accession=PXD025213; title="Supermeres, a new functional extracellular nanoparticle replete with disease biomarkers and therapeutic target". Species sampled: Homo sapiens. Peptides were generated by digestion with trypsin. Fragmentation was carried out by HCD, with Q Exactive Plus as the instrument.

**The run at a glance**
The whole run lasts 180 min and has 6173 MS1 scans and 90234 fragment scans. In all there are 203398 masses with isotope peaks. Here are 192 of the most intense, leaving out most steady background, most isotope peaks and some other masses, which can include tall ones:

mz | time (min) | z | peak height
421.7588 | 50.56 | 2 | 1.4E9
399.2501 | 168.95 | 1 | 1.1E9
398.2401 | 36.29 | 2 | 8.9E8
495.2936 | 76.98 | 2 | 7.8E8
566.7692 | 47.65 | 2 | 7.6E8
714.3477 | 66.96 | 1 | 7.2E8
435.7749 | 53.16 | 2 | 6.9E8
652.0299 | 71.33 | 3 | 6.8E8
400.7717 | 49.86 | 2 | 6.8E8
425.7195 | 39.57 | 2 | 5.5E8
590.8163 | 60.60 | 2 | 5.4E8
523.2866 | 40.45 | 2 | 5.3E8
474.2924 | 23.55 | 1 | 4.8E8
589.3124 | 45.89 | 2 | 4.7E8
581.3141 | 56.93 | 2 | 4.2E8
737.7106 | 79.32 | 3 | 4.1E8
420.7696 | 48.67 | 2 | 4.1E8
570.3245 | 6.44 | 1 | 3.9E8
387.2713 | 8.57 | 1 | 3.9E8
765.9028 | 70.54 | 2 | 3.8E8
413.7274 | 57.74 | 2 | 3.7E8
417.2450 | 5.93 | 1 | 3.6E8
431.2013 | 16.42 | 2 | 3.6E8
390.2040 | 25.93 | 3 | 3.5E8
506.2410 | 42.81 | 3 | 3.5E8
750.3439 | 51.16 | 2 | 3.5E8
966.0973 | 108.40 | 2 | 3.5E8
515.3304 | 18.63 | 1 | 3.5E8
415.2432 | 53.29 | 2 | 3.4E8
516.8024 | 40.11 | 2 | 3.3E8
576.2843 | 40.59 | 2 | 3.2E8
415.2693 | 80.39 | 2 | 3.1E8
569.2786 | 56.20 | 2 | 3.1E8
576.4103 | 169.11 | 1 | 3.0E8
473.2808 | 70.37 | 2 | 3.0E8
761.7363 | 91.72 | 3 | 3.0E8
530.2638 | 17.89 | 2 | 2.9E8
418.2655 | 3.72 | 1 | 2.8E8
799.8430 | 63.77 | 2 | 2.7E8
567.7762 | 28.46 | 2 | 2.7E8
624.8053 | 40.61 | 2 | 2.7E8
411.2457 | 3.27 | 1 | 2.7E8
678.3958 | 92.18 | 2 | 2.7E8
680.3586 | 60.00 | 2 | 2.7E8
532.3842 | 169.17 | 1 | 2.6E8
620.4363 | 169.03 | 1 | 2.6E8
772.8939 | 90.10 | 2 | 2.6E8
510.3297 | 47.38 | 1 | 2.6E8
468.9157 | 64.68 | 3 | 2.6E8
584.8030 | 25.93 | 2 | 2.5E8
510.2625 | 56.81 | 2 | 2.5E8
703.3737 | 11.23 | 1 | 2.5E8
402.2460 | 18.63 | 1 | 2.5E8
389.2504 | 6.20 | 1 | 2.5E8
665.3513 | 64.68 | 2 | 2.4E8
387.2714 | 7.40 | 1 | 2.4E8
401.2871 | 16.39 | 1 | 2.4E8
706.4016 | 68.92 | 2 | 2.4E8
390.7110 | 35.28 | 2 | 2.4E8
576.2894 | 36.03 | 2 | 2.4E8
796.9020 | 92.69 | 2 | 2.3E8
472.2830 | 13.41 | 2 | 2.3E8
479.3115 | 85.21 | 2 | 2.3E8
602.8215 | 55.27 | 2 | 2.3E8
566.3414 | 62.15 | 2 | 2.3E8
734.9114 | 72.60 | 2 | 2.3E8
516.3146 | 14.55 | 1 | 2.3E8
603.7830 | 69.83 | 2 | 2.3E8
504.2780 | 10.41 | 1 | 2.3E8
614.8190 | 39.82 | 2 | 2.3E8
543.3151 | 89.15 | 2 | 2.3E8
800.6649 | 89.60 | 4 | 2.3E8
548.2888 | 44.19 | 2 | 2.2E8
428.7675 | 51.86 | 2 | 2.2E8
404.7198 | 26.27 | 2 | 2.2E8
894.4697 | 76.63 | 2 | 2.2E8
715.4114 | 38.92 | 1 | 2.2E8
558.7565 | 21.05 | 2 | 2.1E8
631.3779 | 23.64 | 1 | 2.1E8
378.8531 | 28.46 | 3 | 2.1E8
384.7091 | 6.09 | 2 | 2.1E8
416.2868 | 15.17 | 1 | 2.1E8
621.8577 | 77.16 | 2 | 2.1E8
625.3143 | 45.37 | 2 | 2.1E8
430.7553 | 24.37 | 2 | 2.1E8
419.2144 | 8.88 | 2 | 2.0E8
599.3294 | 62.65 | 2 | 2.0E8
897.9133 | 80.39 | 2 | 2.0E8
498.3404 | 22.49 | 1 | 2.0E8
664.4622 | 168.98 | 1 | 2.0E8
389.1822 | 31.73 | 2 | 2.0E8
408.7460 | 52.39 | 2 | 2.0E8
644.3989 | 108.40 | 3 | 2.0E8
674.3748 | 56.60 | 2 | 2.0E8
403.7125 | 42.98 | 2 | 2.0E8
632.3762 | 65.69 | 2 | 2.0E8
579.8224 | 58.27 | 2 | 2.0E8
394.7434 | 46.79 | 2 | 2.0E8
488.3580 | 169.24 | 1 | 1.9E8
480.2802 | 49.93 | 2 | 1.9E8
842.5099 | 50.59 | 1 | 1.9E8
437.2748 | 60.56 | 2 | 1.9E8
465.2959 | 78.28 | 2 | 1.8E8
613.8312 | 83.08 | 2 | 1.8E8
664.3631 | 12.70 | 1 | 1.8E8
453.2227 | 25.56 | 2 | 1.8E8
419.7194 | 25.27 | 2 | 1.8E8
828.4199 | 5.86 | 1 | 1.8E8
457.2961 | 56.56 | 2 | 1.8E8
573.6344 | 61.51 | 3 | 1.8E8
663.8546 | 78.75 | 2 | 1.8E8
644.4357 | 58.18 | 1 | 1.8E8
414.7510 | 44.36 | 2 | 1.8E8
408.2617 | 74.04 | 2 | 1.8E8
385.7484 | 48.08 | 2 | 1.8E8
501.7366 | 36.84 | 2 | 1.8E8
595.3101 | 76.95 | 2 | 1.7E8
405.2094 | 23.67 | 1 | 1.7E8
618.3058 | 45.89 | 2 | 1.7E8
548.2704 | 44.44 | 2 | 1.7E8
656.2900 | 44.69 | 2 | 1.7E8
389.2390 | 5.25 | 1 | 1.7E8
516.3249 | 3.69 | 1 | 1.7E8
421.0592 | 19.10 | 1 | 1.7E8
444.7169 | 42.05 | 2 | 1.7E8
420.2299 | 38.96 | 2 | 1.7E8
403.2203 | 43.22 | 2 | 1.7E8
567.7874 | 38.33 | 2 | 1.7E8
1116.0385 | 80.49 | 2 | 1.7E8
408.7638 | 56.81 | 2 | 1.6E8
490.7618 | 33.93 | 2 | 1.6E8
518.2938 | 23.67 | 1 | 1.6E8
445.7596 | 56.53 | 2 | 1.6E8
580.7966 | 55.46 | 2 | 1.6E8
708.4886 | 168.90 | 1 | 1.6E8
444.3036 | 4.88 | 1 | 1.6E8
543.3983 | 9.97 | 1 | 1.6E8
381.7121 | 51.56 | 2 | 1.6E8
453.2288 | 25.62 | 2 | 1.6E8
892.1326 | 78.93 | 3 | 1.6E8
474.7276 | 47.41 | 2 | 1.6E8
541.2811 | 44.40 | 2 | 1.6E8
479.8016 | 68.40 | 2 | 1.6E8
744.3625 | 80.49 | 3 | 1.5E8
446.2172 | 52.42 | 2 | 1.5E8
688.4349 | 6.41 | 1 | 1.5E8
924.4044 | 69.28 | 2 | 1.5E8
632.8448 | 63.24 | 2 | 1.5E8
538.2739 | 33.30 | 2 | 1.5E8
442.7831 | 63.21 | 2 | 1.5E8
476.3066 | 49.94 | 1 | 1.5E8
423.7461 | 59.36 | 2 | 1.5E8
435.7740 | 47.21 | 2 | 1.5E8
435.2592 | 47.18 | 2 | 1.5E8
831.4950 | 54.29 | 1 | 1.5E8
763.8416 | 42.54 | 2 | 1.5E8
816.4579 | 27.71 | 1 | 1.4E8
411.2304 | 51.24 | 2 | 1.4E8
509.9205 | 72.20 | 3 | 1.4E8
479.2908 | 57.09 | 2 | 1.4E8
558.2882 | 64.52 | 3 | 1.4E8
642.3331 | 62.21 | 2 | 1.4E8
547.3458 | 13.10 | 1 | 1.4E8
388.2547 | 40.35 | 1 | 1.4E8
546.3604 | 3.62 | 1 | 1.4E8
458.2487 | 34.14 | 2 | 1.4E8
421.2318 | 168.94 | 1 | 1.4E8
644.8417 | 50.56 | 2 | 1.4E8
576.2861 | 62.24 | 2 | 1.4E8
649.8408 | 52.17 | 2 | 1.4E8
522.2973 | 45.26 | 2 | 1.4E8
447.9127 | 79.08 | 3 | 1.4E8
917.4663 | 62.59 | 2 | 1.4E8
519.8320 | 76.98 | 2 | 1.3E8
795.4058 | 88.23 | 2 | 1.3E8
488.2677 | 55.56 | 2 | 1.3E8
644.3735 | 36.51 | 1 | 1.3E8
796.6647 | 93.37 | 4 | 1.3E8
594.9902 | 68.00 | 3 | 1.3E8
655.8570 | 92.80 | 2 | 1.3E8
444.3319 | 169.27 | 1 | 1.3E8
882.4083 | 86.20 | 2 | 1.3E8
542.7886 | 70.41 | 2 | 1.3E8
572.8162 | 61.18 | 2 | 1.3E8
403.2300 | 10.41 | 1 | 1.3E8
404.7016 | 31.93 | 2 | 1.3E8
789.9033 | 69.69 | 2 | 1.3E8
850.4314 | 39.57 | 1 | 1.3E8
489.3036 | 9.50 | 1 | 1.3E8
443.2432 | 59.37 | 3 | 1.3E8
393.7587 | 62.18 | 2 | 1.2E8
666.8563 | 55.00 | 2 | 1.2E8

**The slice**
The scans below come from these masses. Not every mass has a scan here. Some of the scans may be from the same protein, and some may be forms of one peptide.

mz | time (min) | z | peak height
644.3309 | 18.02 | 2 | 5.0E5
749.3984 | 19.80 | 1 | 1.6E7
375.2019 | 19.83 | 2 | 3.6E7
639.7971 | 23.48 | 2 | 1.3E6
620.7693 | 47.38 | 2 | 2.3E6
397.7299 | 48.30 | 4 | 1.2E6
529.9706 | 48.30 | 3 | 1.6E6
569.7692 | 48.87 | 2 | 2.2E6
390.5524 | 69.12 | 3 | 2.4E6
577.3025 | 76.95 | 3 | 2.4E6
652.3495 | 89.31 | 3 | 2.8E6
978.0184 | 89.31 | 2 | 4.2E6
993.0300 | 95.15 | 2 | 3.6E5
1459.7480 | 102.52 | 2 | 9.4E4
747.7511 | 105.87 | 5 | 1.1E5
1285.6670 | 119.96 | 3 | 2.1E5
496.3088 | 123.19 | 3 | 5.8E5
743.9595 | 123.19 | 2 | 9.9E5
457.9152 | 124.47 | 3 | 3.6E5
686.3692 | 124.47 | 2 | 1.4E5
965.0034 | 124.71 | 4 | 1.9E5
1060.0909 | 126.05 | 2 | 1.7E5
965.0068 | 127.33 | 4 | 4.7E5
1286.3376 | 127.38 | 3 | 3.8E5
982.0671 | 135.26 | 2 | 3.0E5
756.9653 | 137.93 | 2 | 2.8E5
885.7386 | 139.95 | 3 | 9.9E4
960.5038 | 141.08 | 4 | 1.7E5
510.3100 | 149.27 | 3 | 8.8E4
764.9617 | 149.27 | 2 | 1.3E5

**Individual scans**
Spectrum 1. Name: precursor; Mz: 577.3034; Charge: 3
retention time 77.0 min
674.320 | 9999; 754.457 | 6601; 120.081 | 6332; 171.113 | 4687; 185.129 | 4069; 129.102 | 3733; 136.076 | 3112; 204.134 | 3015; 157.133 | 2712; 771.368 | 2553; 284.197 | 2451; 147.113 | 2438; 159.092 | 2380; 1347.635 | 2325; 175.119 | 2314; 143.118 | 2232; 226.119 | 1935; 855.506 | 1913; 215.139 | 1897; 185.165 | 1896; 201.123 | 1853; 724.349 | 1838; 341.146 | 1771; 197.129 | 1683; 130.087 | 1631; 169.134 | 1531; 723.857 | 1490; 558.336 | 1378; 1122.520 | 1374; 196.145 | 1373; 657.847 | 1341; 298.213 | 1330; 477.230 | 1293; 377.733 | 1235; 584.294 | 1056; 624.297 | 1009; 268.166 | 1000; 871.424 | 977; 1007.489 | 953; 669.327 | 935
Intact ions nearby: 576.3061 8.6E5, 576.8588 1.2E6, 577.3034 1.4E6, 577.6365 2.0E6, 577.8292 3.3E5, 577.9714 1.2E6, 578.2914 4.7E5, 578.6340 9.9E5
Explained peaks:
147.113,y1
204.134,y2
477.230,y5
624.297,y6
771.368,y7
1007.489,y9
1122.520,y10
1347.635,y12
674.320,y12^2+
723.857,y13^2+
171.113,b2
284.197,b3
129.102,y1-H2O
130.087,y1-NH3
143.118,a2
169.134,internal VP-CO
197.129,internal VP
226.119,internal PQ
341.146,internal PQD
120.081,Imm-F
ID: IGIVPQDHVFFSGEGK, 99%
Source protein: Lactosylceramide 1,3-N-acetyl-beta-D-glucosaminyltransferase (B3GNT5, Q9BYG0)

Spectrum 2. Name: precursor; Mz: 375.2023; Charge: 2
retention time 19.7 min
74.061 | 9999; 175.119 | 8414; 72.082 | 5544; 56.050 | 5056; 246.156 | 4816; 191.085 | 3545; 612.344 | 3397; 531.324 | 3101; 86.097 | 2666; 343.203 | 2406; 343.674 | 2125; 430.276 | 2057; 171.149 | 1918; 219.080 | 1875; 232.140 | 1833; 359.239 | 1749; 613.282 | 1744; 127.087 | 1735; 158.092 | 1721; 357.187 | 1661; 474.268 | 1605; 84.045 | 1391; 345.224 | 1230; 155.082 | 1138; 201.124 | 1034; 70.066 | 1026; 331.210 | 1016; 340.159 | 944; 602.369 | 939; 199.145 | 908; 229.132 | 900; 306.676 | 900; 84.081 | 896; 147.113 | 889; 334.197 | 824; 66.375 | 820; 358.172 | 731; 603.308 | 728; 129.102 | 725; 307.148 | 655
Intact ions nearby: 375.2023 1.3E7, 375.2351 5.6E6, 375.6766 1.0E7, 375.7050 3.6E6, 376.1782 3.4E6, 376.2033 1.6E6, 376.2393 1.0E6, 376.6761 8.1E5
Explained peaks:
175.119,y1
246.156,y2
359.239,y3
430.276,y4
531.324,y5
219.080,b2
158.092,y1-NH3
229.132,y2-NH3
155.082,b2-CH4SO
191.085,a2
343.203,precursor-CH4SO^2+
74.061,Imm-T
86.097,Imm-L/I
ID: AM[Oxidation]TALAR, 99%
Source protein: Pre-mRNA-splicing factor ISY1 homolog (ISY1, Q9ULR0)

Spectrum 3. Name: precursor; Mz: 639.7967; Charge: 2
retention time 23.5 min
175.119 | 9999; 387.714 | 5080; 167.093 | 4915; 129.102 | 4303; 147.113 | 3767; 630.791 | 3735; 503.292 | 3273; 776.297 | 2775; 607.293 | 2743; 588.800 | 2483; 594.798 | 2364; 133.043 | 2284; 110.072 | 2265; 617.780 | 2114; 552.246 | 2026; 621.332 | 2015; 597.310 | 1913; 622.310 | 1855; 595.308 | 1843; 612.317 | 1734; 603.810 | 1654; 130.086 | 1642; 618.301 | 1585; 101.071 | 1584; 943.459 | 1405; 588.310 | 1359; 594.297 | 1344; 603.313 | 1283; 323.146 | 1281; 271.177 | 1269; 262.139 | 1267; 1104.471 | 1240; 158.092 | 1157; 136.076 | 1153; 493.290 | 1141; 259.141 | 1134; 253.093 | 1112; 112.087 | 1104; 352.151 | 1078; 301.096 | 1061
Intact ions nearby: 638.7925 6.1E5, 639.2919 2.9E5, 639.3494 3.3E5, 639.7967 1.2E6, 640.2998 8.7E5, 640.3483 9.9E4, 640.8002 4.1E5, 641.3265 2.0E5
Explained peaks:
175.119,y1
503.292,y4
387.714,y6^2+
776.297,b7
1104.471,b10
158.092,y1-NH3
259.141,y2-NH3
943.459,y8-NH3
552.246,y9-NH3^2+
301.096,b3-H2O
630.791,precursor-H2O^2+
112.087,Imm-R-NH3
133.043,Imm-C(cam)
ID: GTC[Carbamidomethyl]ADRDNLTR, 90%
Source protein: Caspase-6 (CASP6, P55212)

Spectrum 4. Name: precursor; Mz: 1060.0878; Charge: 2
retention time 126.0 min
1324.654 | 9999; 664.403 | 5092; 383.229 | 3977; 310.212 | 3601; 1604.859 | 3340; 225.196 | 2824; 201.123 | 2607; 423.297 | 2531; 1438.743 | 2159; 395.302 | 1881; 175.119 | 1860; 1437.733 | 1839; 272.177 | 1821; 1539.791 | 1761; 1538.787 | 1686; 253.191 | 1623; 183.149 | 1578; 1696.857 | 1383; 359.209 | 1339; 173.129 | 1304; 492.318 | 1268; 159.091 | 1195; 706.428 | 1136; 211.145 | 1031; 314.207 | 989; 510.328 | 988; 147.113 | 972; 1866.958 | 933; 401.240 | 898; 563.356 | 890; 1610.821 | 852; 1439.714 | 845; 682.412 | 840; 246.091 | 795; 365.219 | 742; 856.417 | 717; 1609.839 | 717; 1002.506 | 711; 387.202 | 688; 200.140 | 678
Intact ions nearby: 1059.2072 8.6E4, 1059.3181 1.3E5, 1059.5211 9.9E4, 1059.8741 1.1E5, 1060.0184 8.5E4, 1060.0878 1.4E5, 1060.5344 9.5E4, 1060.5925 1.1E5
Explained peaks:
175.119,y1
706.428,y6
1324.654,y11
1437.733,y12
1538.787,y13
1696.857,y15
1866.958,y17
253.191,b2
310.212,b3
423.297,b4
510.328,b5
682.412,b7
492.318,b5-H2O
563.356,b6-H2O
664.403,b7-H2O
225.196,a2
395.302,a4
173.129,internal LS-CO
183.149,internal LP-CO
201.123,internal LS
211.145,internal LP
383.229,internal ATLP
1438.743,y12 M+1
1539.791,y13 M+1
ID: [Delta:H(2)C(2)]-LIGLSATLPNYEDVATFLR, 85%
Source protein: U5 small nuclear ribonucleoprotein 200 kDa helicase (SNRNP200, O75643)

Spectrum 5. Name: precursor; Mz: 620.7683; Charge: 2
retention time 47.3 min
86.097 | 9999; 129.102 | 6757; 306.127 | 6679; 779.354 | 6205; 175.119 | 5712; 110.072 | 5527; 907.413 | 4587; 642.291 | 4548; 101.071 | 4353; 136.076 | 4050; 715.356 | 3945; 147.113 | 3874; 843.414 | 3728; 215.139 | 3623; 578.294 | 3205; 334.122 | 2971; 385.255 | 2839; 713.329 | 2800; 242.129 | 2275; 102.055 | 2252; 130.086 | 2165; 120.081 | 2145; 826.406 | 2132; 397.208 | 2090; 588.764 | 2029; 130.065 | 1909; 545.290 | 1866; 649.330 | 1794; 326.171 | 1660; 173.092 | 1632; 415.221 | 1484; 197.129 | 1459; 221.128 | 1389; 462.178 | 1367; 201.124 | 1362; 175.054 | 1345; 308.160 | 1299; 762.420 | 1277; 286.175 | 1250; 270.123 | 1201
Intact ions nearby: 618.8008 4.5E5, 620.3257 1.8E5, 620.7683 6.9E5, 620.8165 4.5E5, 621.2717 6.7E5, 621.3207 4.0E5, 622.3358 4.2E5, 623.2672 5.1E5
Explained peaks:
175.119,y1
385.255,y3
545.290,y4
779.354,y6
907.413,y7
334.122,b2
462.178,b3
715.356,y6-CH4SO
843.414,y7-CH4SO
270.123,b2-CH4SO
306.127,a2
588.764,precursor-CH4SO^2+
86.097,Imm-L/I
101.071,Imm-Q
ID: M[Oxidation]WQSM[Oxidation]C[Carbamidomethyl]PLR, 99%
Source protein: U5 small nuclear ribonucleoprotein 200 kDa helicase (SNRNP200, O75643)

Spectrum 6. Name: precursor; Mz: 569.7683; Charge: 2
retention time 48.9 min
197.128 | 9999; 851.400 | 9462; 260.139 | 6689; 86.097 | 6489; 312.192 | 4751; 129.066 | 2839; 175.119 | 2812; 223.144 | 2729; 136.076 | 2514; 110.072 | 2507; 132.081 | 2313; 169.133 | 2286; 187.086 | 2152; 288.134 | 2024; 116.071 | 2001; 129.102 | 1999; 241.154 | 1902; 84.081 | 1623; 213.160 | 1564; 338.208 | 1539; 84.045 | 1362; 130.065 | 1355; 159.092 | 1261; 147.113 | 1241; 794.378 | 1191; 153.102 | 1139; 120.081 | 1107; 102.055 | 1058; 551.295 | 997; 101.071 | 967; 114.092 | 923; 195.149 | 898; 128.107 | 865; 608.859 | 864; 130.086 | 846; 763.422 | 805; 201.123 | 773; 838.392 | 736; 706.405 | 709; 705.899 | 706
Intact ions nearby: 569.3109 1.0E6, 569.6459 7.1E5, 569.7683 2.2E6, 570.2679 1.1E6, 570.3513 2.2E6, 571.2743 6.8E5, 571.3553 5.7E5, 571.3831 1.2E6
Explained peaks:
175.119,y1
551.295,y4
794.378,y6
851.400,y7
288.134,b2
260.139,a2
84.045,Imm-E-H2O
102.055,Imm-E
136.076,Imm-Y
159.092,Imm-W
ID: TWGNENYVR, 99%
Source protein: Lactosylceramide 1,3-N-acetyl-beta-D-glucosaminyltransferase (B3GNT5, Q9BYG0)

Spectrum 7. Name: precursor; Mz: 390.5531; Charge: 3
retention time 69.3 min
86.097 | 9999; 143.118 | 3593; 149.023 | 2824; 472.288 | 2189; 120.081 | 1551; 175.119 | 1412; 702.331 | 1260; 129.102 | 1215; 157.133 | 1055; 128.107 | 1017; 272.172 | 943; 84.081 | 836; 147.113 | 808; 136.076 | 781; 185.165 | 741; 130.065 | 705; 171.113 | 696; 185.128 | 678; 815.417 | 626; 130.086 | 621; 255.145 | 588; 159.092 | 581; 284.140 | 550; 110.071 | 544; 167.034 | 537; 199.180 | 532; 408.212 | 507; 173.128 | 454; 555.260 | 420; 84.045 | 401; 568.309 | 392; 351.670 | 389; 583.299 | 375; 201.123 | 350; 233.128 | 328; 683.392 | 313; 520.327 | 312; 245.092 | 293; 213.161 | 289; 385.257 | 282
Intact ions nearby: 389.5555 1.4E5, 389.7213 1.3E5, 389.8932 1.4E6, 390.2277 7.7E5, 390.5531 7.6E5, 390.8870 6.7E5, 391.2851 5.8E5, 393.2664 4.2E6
Explained peaks:
175.119,y1
555.260,y4
702.331,y5
351.670,y5^2+
815.417,y6
408.212,y6^2+
171.113,b2
143.118,a2
157.133,internal IA-CO
185.128,internal IA
84.045,Imm-E-H2O
86.097,Imm-L/I
110.071,Imm-H
120.081,Imm-F
ID: GIALIFNHER, 99%
Source protein: Caspase-6 (CASP6, P55212)

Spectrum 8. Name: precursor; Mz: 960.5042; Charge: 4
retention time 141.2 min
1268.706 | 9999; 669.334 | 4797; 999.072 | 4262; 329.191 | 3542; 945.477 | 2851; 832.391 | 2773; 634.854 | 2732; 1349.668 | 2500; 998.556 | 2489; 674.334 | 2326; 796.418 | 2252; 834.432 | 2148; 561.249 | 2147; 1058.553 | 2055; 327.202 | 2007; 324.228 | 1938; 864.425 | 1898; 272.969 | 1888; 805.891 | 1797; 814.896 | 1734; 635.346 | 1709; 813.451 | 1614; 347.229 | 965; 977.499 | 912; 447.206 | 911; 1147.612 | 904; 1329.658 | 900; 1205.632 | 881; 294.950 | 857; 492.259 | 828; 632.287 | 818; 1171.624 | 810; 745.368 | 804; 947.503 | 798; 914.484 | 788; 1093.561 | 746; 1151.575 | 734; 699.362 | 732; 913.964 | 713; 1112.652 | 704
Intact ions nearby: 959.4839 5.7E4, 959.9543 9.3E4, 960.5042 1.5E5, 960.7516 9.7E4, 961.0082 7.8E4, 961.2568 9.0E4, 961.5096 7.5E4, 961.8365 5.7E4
Explained peaks:
329.191,y3
669.334,y6
832.391,y7
945.477,y8
1058.553,y9
1171.624,y10
1268.706,y11
634.854,y11^2+
813.451,b7
814.896,b14^2+
864.425,b15^2+
913.964,b16^2+
914.484,y16-NH3^2+
796.418,b7-NH3
805.891,b14-H2O^2+
324.228,internal IPL
447.206,internal APFM
561.249,internal PFMAN
674.334,internal PFMANI
ID: QLESNKIPELDMTEVVAPFMANIPLLLYPQDGPR, 90%
Source protein: Prosaposin (PSAP, P07602)

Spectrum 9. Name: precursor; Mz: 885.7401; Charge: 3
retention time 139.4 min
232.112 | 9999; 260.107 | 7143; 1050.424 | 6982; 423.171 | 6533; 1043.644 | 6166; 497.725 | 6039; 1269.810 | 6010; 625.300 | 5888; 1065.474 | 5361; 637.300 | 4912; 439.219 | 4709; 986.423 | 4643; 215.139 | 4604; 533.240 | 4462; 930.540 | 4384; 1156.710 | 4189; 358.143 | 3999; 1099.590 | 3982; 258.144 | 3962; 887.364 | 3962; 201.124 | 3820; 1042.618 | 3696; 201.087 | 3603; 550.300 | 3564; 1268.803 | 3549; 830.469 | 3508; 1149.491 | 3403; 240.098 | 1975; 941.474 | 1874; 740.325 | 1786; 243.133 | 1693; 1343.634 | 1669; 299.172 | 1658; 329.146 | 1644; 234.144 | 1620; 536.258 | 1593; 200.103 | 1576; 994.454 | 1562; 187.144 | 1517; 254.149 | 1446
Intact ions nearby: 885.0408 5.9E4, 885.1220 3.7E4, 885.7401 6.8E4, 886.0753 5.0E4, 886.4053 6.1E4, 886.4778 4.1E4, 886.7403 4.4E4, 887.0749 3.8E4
Explained peaks:
439.219,y3
625.300,y4
740.325,y5
887.364,y6
1050.424,y7
1149.491,y8
260.107,b2
423.171,b3
536.258,b4
637.300,b5
1065.474,b9
258.144,y2-H2O
986.423,y7-CH4SO
232.112,a2
187.144,internal IT-CO
201.087,internal EA
215.139,internal IT
329.146,internal AEQ
358.143,internal PME
ID: C[Carbamidomethyl]VYITPMEALAEQVYM[Oxidation]DWYEK, 99%
Source protein: U5 small nuclear ribonucleoprotein 200 kDa helicase (SNRNP200, O75643)

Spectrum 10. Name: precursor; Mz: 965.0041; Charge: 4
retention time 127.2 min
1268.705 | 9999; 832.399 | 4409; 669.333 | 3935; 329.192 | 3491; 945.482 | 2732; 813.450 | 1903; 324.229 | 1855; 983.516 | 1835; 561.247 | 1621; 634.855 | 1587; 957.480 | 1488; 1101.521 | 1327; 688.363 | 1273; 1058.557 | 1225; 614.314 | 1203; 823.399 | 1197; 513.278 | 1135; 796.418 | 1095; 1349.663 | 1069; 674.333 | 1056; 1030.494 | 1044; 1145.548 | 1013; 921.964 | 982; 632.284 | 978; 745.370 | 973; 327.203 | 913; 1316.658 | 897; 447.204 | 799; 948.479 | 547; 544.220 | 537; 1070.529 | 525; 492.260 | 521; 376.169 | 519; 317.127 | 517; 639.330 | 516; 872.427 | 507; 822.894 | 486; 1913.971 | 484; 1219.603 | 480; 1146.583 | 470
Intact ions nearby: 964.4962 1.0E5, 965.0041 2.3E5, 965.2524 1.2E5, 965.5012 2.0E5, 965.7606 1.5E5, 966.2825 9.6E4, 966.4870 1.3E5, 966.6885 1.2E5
Explained peaks:
329.192,y3
669.333,y6
832.399,y7
945.482,y8
1058.557,y9
1268.705,y11
634.855,y11^2+
813.450,b7
822.894,b14^2+
872.427,b15^2+
921.964,b16^2+
1913.971,b17
957.480,b17^2+
796.418,b7-NH3
948.479,b17-H2O^2+
1070.529,b19-H2O^2+
317.127,internal MAN
324.229,internal IPL
376.169,internal PFM
447.204,internal APFM
561.247,internal PFMAN
674.333,internal PFMANI
823.399,b14^2+ M+1
ID: QLESNKIPELDM[Oxidation]TEVVAPFMANIPLLLYPQDGPR with an M+2 precursor, 75%; else QLESNKIPELDM[Oxidation]TEVVAPFMAN[Deamidated]IPLLLYPQDGPR with an M+1 precursor, 10%
Deamidation and a 13C precursor both add about 1 Da.
Source protein: Prosaposin (PSAP, P07602)

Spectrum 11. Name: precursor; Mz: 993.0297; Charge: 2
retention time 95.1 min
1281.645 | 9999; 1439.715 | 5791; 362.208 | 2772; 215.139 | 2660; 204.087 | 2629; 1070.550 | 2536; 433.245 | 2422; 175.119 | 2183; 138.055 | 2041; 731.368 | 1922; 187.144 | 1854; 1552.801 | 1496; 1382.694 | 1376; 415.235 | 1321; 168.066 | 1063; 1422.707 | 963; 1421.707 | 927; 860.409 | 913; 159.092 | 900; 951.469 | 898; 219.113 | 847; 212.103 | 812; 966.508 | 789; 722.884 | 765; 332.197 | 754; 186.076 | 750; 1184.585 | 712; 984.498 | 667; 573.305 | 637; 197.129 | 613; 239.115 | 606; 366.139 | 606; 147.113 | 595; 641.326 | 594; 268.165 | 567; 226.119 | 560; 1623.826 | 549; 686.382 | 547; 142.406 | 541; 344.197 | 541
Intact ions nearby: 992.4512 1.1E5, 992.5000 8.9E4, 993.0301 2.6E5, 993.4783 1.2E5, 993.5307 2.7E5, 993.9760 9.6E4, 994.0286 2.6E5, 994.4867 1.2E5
Explained peaks:
175.119,y1
731.368,y6
860.409,y7
1070.550,y9
1184.585,y10
1281.645,y11
641.326,y11^2+
1382.694,y12
1439.715,y13
1552.801,y14
1623.826,y15
215.139,b2
362.208,b3
433.245,b4
1421.707,y13-H2O
197.129,b2-H2O
344.197,b3-H2O
415.235,b4-H2O
686.382,b7-H2O
187.144,a2
212.103,internal PN
219.113,internal FA
332.197,internal LFA
1422.707,y13-H2O M+1
ID: TLFALGTPNPLEGEELQR, 99%
Source protein: Lactosylceramide 1,3-N-acetyl-beta-D-glucosaminyltransferase (B3GNT5, Q9BYG0)

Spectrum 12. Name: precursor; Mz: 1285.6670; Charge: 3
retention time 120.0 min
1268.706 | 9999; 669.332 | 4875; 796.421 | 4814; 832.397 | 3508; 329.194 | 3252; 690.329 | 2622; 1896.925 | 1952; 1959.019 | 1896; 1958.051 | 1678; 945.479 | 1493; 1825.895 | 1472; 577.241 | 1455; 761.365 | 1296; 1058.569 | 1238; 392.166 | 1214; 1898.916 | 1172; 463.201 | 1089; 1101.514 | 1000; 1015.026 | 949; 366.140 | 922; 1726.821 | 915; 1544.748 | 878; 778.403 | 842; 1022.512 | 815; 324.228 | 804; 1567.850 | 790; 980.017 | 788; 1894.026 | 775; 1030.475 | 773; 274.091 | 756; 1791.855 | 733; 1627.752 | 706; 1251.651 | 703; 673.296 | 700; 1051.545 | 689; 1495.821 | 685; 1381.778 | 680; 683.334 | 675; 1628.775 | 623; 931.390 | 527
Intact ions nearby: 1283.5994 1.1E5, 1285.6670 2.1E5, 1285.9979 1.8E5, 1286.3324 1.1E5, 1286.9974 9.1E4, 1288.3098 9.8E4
Against scan 8, the neutral mass is about 15.99 Da heavier. The peaks in common include that scan's y3, y6, y7, y8, y9 and y11.
Explained peaks:
329.194,y3
669.332,y6
832.397,y7
945.479,y8
1058.569,y9
1268.706,y11
1381.778,y12
1495.821,y13
683.334,b6-NH3
796.421,b7-NH3
1022.512,b9-NH3
1627.752,b14-NH3
1726.821,b15-NH3
1825.895,b16-NH3
1896.925,b17-NH3
324.228,internal IPL
ID: QLESNKIPELDM[Oxidation]TEVVAPFMANIPLLLYPQDGPR, 55%
Source protein: Prosaposin (PSAP, P07602), if the peptide is right

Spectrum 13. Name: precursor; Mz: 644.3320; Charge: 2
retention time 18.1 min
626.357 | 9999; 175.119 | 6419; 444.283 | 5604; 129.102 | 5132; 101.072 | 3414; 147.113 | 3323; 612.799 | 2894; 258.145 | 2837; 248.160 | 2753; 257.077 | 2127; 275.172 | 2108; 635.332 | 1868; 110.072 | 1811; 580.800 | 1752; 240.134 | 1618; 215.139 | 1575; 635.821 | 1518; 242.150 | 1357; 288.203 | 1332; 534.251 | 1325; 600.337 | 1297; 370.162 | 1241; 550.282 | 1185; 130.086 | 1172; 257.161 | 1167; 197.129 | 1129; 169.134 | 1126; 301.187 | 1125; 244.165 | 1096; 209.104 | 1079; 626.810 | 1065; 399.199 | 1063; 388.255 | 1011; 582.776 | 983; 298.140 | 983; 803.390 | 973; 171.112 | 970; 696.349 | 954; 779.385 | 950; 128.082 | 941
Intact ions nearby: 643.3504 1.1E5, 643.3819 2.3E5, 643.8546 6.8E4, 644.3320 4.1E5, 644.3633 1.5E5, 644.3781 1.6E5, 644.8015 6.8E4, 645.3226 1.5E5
Explained peaks:
147.113,y1
275.172,y2
803.390,y7
129.102,y1-H2O
130.086,y1-NH3
257.161,y2-H2O
258.145,y2-NH3
215.139,a2
635.332,precursor-H2O^2+
635.821,precursor-NH3^2+
101.072,Imm-Q
ID: ELNKEEAAQQK, 90%
Source protein: Protein MON2 homolog (MON2, Q7Z3U7)

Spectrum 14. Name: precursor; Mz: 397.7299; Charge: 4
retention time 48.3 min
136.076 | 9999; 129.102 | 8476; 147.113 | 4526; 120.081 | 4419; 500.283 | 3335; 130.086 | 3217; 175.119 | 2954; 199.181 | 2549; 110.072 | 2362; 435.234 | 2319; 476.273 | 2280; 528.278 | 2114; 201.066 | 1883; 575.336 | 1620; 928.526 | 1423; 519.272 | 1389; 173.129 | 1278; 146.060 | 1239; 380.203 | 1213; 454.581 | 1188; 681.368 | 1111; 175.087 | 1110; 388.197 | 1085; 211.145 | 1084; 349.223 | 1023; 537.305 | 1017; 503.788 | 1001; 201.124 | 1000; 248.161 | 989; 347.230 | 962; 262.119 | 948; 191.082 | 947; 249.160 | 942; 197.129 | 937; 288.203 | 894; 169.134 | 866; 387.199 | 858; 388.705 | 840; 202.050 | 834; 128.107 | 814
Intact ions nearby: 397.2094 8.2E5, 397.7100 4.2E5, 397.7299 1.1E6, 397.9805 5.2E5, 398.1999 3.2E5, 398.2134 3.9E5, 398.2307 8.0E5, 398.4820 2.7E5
Explained peaks:
147.113,y1
248.161,y2
928.526,y8
681.368,y12^2+
454.581,y12^3+
129.102,y1-H2O
130.086,y1-NH3
199.181,a2
110.072,Imm-H
136.076,Imm-Y
ID: LLSM[Oxidation]AKPVYHAITK, 90%
Source protein: U5 small nuclear ribonucleoprotein 200 kDa helicase (SNRNP200, O75643)

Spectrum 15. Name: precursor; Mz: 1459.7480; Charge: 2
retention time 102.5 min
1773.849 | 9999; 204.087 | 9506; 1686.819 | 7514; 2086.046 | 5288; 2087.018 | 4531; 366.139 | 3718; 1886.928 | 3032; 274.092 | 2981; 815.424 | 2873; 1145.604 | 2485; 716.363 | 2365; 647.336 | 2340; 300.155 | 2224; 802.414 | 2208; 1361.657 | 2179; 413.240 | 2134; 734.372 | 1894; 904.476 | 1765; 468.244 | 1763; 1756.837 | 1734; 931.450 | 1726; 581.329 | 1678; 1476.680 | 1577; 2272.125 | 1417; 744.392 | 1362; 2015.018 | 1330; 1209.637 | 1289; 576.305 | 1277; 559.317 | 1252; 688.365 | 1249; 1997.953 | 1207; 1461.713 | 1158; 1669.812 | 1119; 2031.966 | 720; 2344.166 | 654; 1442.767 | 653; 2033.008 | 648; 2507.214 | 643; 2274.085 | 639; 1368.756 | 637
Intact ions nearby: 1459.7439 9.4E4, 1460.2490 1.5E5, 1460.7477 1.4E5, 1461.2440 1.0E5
Explained peaks:
559.317,y5
688.365,y6
802.414,y7
931.450,y8
1361.657,y12
1476.680,y13
1686.819,y15
1773.849,y16
1886.928,y17
2015.018,y18
2086.046,y19
2272.125,y21
300.155,b3
413.240,b4
576.305,b5
647.336,b6
734.372,b7
904.476,b9
1145.604,b11
1442.767,b14
1669.812,y15-NH3
1997.953,y18-NH3
716.363,b7-H2O
815.424,b8-H2O
1756.837,b17-NH3
ID: AVEIYASVAQLSPLDSETLENEANNIK, 99%
Source protein: Laminin subunit gamma-1 (LAMC1, P11047)

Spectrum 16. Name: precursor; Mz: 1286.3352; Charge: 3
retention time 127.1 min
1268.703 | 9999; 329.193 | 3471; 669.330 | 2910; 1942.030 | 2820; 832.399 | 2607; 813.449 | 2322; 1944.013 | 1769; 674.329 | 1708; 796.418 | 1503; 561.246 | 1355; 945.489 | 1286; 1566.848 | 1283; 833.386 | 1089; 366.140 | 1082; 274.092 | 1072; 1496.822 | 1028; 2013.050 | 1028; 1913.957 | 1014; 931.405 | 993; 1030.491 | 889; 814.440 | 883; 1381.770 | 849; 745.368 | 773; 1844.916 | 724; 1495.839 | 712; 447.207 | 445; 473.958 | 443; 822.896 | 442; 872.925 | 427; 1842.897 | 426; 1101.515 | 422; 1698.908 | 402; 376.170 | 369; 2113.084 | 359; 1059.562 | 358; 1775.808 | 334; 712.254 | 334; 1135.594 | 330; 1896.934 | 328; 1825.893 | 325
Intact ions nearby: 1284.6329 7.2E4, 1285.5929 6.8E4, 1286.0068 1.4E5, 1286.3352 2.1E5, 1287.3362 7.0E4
Explained peaks:
329.193,y3
669.330,y6
832.399,y7
945.489,y8
1268.703,y11
1381.770,y12
1495.839,y13
1566.848,y14
1942.030,y17
2013.050,y18
813.449,b7
822.896,b14^2+
1842.897,b16
1913.957,b17
796.418,b7-NH3
1135.594,b10-NH3
1825.893,b16-NH3
1896.934,b17-NH3
376.170,internal PFM
447.207,internal APFM
561.246,internal PFMAN
ID: QLESNKIPELDM[Oxidation]TEVVAPFMANIPLLLYPQDGPR with an M+2 precursor, 90%
Source protein: Prosaposin (PSAP, P07602)

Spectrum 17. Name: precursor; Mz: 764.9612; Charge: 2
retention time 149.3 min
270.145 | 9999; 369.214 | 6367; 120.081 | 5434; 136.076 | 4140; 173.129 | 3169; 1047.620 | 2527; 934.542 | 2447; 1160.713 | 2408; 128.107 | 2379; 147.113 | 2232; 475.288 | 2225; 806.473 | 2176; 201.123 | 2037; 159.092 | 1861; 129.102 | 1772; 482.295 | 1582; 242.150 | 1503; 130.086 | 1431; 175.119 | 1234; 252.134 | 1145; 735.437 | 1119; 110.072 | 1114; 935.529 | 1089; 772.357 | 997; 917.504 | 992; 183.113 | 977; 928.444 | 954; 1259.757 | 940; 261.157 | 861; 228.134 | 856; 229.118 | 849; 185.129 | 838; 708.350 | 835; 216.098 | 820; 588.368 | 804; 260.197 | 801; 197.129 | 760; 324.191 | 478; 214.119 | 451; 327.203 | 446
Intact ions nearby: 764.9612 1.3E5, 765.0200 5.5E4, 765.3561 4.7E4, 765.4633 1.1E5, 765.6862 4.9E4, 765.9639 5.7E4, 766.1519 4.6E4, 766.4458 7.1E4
Explained peaks:
147.113,y1
260.197,y2
475.288,y4
588.368,y5
735.437,y6
806.473,y7
934.542,y8
1047.620,y9
1160.713,y10
1259.757,y11
270.145,b2
369.214,b3
482.295,b4
129.102,y1-H2O
130.086,y1-NH3
917.504,y8-NH3
252.134,b2-H2O
128.107,a1
242.150,a2
173.129,internal IS-CO
183.113,internal IS-H2O
201.123,internal IS
214.119,internal NV
216.098,internal SQ
261.157,internal FI
327.203,internal NVL
120.081,Imm-F
ID: [Acetyl]-INVLLQAFISQLK, 85%
Source protein: U5 small nuclear ribonucleoprotein 200 kDa helicase (SNRNP200, O75643)

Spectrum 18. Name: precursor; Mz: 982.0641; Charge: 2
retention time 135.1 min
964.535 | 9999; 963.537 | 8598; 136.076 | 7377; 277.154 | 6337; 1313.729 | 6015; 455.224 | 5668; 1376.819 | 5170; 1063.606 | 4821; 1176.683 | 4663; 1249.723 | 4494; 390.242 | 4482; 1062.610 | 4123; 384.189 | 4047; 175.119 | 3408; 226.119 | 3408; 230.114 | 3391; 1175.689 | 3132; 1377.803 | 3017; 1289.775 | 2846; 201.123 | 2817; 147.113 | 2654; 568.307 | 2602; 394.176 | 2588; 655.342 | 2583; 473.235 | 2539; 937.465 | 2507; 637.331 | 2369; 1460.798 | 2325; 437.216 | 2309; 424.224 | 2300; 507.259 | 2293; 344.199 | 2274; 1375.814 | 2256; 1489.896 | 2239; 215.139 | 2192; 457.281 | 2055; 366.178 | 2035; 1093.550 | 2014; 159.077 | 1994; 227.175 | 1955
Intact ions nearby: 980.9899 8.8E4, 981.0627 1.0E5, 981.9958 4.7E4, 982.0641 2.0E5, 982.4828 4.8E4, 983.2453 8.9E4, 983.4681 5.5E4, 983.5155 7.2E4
Explained peaks:
175.119,y1
1313.729,y12
1460.798,y13
277.154,b2
390.242,b3
1249.723,y12-CH4SO
136.076,Imm-Y
ID: YLLLFPNVLLM[Oxidation]LSASPR, 90%
Source protein: Rho guanine nucleotide exchange factor 7 (ARHGEF7, Q14155)

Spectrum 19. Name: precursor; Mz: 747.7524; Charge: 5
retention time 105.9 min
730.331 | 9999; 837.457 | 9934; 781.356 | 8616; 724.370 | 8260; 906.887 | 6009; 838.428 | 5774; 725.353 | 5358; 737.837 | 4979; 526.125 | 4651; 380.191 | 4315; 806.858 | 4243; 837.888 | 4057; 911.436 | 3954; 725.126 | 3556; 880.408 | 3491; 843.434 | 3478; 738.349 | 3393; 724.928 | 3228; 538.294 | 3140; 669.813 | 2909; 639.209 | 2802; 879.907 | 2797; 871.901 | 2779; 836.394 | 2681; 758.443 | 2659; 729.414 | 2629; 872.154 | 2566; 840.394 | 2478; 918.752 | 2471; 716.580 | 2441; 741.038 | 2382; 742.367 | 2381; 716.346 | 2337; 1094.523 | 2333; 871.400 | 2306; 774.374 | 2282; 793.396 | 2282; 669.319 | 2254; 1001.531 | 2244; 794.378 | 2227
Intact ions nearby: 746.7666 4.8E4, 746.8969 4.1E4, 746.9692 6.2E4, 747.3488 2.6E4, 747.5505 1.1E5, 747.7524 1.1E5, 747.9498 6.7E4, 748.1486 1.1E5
Explained peaks:
730.331,y6
843.434,y7
1094.523,y9
669.319,y12^2+
737.837,y13^2+
781.356,y14^2+
837.888,y15^2+
911.436,y16^2+
725.126,y33^5+
380.191,b3
806.858,b15^2+
725.353,b20^3+
ID: IHEVSTVSHADADCFVCVFLSHGEGNHIYAYDAK, 90%
Source protein: Caspase-6 (CASP6, P55212)

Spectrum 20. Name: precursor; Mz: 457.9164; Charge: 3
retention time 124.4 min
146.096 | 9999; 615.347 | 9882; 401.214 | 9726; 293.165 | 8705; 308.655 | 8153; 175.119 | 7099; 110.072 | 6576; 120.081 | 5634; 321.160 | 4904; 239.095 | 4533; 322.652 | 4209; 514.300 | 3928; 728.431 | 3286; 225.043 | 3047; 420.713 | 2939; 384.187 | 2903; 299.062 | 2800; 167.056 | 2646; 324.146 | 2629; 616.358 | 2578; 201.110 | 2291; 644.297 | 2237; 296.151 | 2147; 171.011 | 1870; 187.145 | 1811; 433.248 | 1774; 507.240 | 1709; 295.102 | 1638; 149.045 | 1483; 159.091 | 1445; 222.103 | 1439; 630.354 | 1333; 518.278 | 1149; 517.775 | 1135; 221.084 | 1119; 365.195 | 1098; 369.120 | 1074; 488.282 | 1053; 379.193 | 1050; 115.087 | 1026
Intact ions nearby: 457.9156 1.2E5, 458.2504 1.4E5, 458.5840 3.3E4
Explained peaks:
175.119,y1
401.214,y3
201.110,y3^2+
514.300,y4
615.347,y5
728.431,y6
433.248,y7^2+
321.160,b2
507.240,b3
644.297,b4
322.652,b4^2+
379.193,b5^2+
384.187,y3-NH3
517.775,y8-NH3^2+
420.713,b6-H2O^2+
146.096,a1
293.165,a2
296.151,internal WH-CO
324.146,internal WH
110.072,Imm-H
120.081,Imm-F
159.091,Imm-W
518.278,y8-NH3^2+ M+1
ID: [Delta:H(2)C(2)]-FFWHLTLPER, 85%
Source protein: Caspase-6 (CASP6, P55212)

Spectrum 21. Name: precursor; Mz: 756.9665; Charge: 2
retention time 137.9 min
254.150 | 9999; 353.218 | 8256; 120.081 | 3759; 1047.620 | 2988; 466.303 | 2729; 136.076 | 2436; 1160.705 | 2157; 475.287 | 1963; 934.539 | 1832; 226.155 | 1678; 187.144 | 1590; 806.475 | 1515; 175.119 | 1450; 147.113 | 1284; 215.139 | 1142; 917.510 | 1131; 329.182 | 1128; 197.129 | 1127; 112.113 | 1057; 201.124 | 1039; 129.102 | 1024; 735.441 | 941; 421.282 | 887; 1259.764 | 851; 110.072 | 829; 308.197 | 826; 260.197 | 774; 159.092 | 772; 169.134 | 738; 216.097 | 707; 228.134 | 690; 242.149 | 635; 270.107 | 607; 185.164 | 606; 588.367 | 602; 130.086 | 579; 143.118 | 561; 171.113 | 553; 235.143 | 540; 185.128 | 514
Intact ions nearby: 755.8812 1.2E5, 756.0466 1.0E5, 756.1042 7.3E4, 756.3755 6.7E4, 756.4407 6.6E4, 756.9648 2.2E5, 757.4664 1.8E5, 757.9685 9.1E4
Relative to scan 17, the neutral mass is about 15.99 Da lighter. Shared peaks include that scan's y4, y5, y6, y7, y8, y9, y10 and y11. Shifted by that mass: scan 17's b2 to 254.150, b3 to 353.218, b4 to 466.303.
Explained peaks:
147.113,y1
260.197,y2
475.287,y4
588.367,y5
735.441,y6
806.475,y7
934.539,y8
1047.620,y9
1160.705,y10
1259.764,y11
254.150,b2
353.218,b3
466.303,b4
129.102,y1-H2O
130.086,y1-NH3
917.510,y8-NH3
112.113,a1
226.155,a2
201.124,internal IS
216.097,internal SQ
242.149,internal LQ
329.182,internal ISQ
120.081,Imm-F
ID: [Delta:H(2)C(2)]-INVLLQAFISQLK, 85%
Source protein: U5 small nuclear ribonucleoprotein 200 kDa helicase (SNRNP200, O75643)

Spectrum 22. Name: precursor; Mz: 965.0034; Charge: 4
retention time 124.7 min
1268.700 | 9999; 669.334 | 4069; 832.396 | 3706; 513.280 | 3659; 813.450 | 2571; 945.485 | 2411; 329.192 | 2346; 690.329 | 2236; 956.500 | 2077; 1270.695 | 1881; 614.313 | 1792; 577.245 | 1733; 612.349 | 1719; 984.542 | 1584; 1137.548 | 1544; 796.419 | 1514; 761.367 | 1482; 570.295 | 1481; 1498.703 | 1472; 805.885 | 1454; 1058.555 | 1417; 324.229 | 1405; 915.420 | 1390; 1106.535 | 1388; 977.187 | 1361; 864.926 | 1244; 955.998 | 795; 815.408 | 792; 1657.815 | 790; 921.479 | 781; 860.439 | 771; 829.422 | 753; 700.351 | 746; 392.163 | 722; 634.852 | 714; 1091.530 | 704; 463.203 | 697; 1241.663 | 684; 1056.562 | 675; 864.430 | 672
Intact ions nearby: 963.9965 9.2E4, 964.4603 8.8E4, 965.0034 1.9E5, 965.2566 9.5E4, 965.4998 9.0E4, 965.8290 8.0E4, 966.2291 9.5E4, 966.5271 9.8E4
Explained peaks:
329.192,y3
669.334,y6
832.396,y7
945.485,y8
1058.555,y9
1268.700,y11
634.852,y11^2+
700.351,b6
813.450,b7
864.430,b15^2+
796.419,b7-NH3
805.885,b14-H2O^2+
324.229,internal IPL
392.163,internal PFM[Oxidation]
463.203,internal APFM[Oxidation]
577.245,internal PFM[Oxidation]AN
690.329,internal PFM[Oxidation]ANI
864.926,b15^2+ M+1
ID: QLESNKIPELDMTEVVAPFM[Oxidation]ANIPLLLYPQDGPR with an M+2 precursor, 55%; else QLESNKIPELDM[Oxidation]TEVVAPFMANIPLLLYPQDGPR with an M+2 precursor, 25%; else QLESNKIPELDMTEVVAPFM[Oxidation]AN[Deamidated]IPLLLYPQDGPR with an M+1 precursor, 10%
Source protein: Prosaposin (PSAP, P07602)

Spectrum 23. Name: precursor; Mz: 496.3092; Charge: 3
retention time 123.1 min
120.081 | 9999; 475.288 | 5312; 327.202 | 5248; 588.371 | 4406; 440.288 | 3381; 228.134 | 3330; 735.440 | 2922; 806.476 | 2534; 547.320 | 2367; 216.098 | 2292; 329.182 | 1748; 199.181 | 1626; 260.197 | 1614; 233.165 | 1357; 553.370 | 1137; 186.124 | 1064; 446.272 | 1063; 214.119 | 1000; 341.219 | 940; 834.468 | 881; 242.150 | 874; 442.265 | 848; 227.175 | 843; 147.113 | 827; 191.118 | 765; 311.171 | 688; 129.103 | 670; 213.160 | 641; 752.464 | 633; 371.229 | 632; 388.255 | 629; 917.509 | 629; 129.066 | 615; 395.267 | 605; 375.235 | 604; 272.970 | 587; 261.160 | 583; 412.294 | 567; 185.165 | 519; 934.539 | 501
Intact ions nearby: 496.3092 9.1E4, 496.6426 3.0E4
Compared with scan 21, this peptide measures about 26.01 Da lighter. The peaks in common include that scan's y1, y2, y4, y5, y6, y7 and y8. Shifted by that mass: scan 21's b2 to 228.134, b3 to 327.202, b4 to 440.288.
Explained peaks:
147.113,y1
260.197,y2
388.255,y3
475.288,y4
588.371,y5
735.440,y6
806.476,y7
934.539,y8
228.134,b2
327.202,b3
440.288,b4
553.370,b5
752.464,b7
129.103,y1-H2O
371.229,y3-NH3
917.509,y8-NH3
412.294,a4
185.165,internal VL-CO
186.124,internal NV-CO
199.181,internal LL-CO
213.160,internal VL
214.119,internal NV
216.098,internal SQ
227.175,internal LL
233.165,internal FI-CO
242.150,internal LQ
261.160,internal FI
311.171,internal ISQ-H2O
329.182,internal ISQ
442.265,internal ISQL
120.081,Imm-F
ID: INVLLQAFISQLK, 99%
Source protein: U5 small nuclear ribonucleoprotein 200 kDa helicase (SNRNP200, O75643)

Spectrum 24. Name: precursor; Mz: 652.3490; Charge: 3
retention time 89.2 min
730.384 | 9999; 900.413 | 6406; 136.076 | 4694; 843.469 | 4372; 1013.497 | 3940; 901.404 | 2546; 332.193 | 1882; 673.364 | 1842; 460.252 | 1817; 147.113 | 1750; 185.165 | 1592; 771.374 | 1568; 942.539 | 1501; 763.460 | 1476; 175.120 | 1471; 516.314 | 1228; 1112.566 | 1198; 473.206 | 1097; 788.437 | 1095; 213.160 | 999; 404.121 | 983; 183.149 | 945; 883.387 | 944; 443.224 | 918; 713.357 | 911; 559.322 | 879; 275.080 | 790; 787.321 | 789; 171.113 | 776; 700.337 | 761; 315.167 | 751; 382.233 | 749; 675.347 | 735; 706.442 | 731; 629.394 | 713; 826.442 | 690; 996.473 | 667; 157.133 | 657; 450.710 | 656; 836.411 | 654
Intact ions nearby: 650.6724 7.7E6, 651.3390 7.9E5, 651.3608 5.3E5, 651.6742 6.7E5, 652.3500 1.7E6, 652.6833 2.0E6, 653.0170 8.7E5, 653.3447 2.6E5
Explained peaks:
147.113,y1
332.193,y3
460.252,y4
559.322,y5
673.364,y6
730.384,y7
843.469,y8
942.539,y9
473.206,b4
700.337,b6
771.374,b7
900.413,b8
1013.497,b9
1112.566,b10
315.167,y3-NH3
443.224,y4-NH3
713.357,y7-NH3
826.442,y8-NH3
836.411,b8-CH4SO
883.387,b8-NH3
996.473,b9-NH3
183.149,a2
171.113,internal LG
185.165,internal IV-CO
213.160,internal IV
ID: LPDM[Oxidation]LNAEIVLGNVQNAK, 99%
Source protein: U5 small nuclear ribonucleoprotein 200 kDa helicase (SNRNP200, O75643)

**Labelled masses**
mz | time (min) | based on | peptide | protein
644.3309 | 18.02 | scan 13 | ELNKEEAAQQK | MON2
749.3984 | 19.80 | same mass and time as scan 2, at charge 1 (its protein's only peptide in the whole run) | AM[Oxidation]TALAR | ISY1 (rests on one peptide)
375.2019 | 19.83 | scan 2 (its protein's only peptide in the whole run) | AM[Oxidation]TALAR | ISY1 (rests on one peptide)
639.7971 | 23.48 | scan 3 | GTC[Carbamidomethyl]ADRDNLTR | CASP6
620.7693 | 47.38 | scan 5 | M[Oxidation]WQSM[Oxidation]C[Carbamidomethyl]PLR | SNRNP200
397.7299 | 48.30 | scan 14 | LLSM[Oxidation]AKPVYHAITK | SNRNP200
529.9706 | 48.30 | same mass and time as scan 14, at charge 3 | LLSM[Oxidation]AKPVYHAITK | SNRNP200
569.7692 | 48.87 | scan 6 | TWGNENYVR | B3GNT5
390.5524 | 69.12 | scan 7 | GIALIFNHER | CASP6
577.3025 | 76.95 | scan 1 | IGIVPQDHVFFSGEGK | B3GNT5
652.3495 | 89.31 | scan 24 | LPDM[Oxidation]LNAEIVLGNVQNAK | SNRNP200
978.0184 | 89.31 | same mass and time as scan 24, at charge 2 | LPDM[Oxidation]LNAEIVLGNVQNAK | SNRNP200
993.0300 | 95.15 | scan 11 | TLFALGTPNPLEGEELQR | B3GNT5
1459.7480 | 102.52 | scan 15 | AVEIYASVAQLSPLDSETLENEANNIK | LAMC1
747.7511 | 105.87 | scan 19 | IHEVSTVSHADADCFVCVFLSHGEGNHIYAYDAK | CASP6
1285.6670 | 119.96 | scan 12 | QLESNKIPELDM[Oxidation]TEVVAPFMANIPLLLYPQDGPR (uncertain) | PSAP, if the peptide is right
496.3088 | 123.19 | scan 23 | INVLLQAFISQLK | SNRNP200
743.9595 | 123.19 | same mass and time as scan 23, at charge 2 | INVLLQAFISQLK | SNRNP200
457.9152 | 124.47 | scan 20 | [Delta:H(2)C(2)]-FFWHLTLPER | CASP6
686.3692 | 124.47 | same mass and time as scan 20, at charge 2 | [Delta:H(2)C(2)]-FFWHLTLPER | CASP6
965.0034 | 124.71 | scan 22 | QLESNKIPELDMTEVVAPFM[Oxidation]ANIPLLLYPQDGPR with an M+2 precursor (modification uncertain) | PSAP
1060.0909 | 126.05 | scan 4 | [Delta:H(2)C(2)]-LIGLSATLPNYEDVATFLR | SNRNP200
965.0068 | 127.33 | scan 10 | QLESNKIPELDM[Oxidation]TEVVAPFMANIPLLLYPQDGPR with an M+2 precursor (uncertain) | PSAP
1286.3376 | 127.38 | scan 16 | QLESNKIPELDM[Oxidation]TEVVAPFMANIPLLLYPQDGPR with an M+2 precursor | PSAP
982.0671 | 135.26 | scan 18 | YLLLFPNVLLM[Oxidation]LSASPR | ARHGEF7
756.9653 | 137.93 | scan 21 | [Delta:H(2)C(2)]-INVLLQAFISQLK | SNRNP200
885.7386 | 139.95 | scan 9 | C[Carbamidomethyl]VYITPMEALAEQVYM[Oxidation]DWYEK | SNRNP200
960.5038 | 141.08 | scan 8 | QLESNKIPELDMTEVVAPFMANIPLLLYPQDGPR | PSAP
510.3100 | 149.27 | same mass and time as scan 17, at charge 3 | [Acetyl]-INVLLQAFISQLK | SNRNP200
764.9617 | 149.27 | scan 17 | [Acetyl]-INVLLQAFISQLK | SNRNP200

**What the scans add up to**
- Scans 1, 6 and 11: 3 peptides of Lactosylceramide 1,3-N-acetyl-beta-D-glucosaminyltransferase (B3GNT5, Q9BYG0). These scans cover residues 110-118, 127-144 and 293-308 of its 378 residues.
- Scans 3, 7, 19 and 20: 4 peptides of Caspase-6 (CASP6, P55212). These scans cover residues 45-64, 66-76 and 100-133 of its 293 residues.
- Scans 4, 5, 9, 14, 17, 21, 23 and 24: 6 peptides of U5 small nuclear ribonucleoprotein 200 kDa helicase (SNRNP200, O75643). These scans cover residues 648-666, 897-914, 1059-1071, 1122-1130, 1376-1396 and 1539-1552 of its 2136 residues.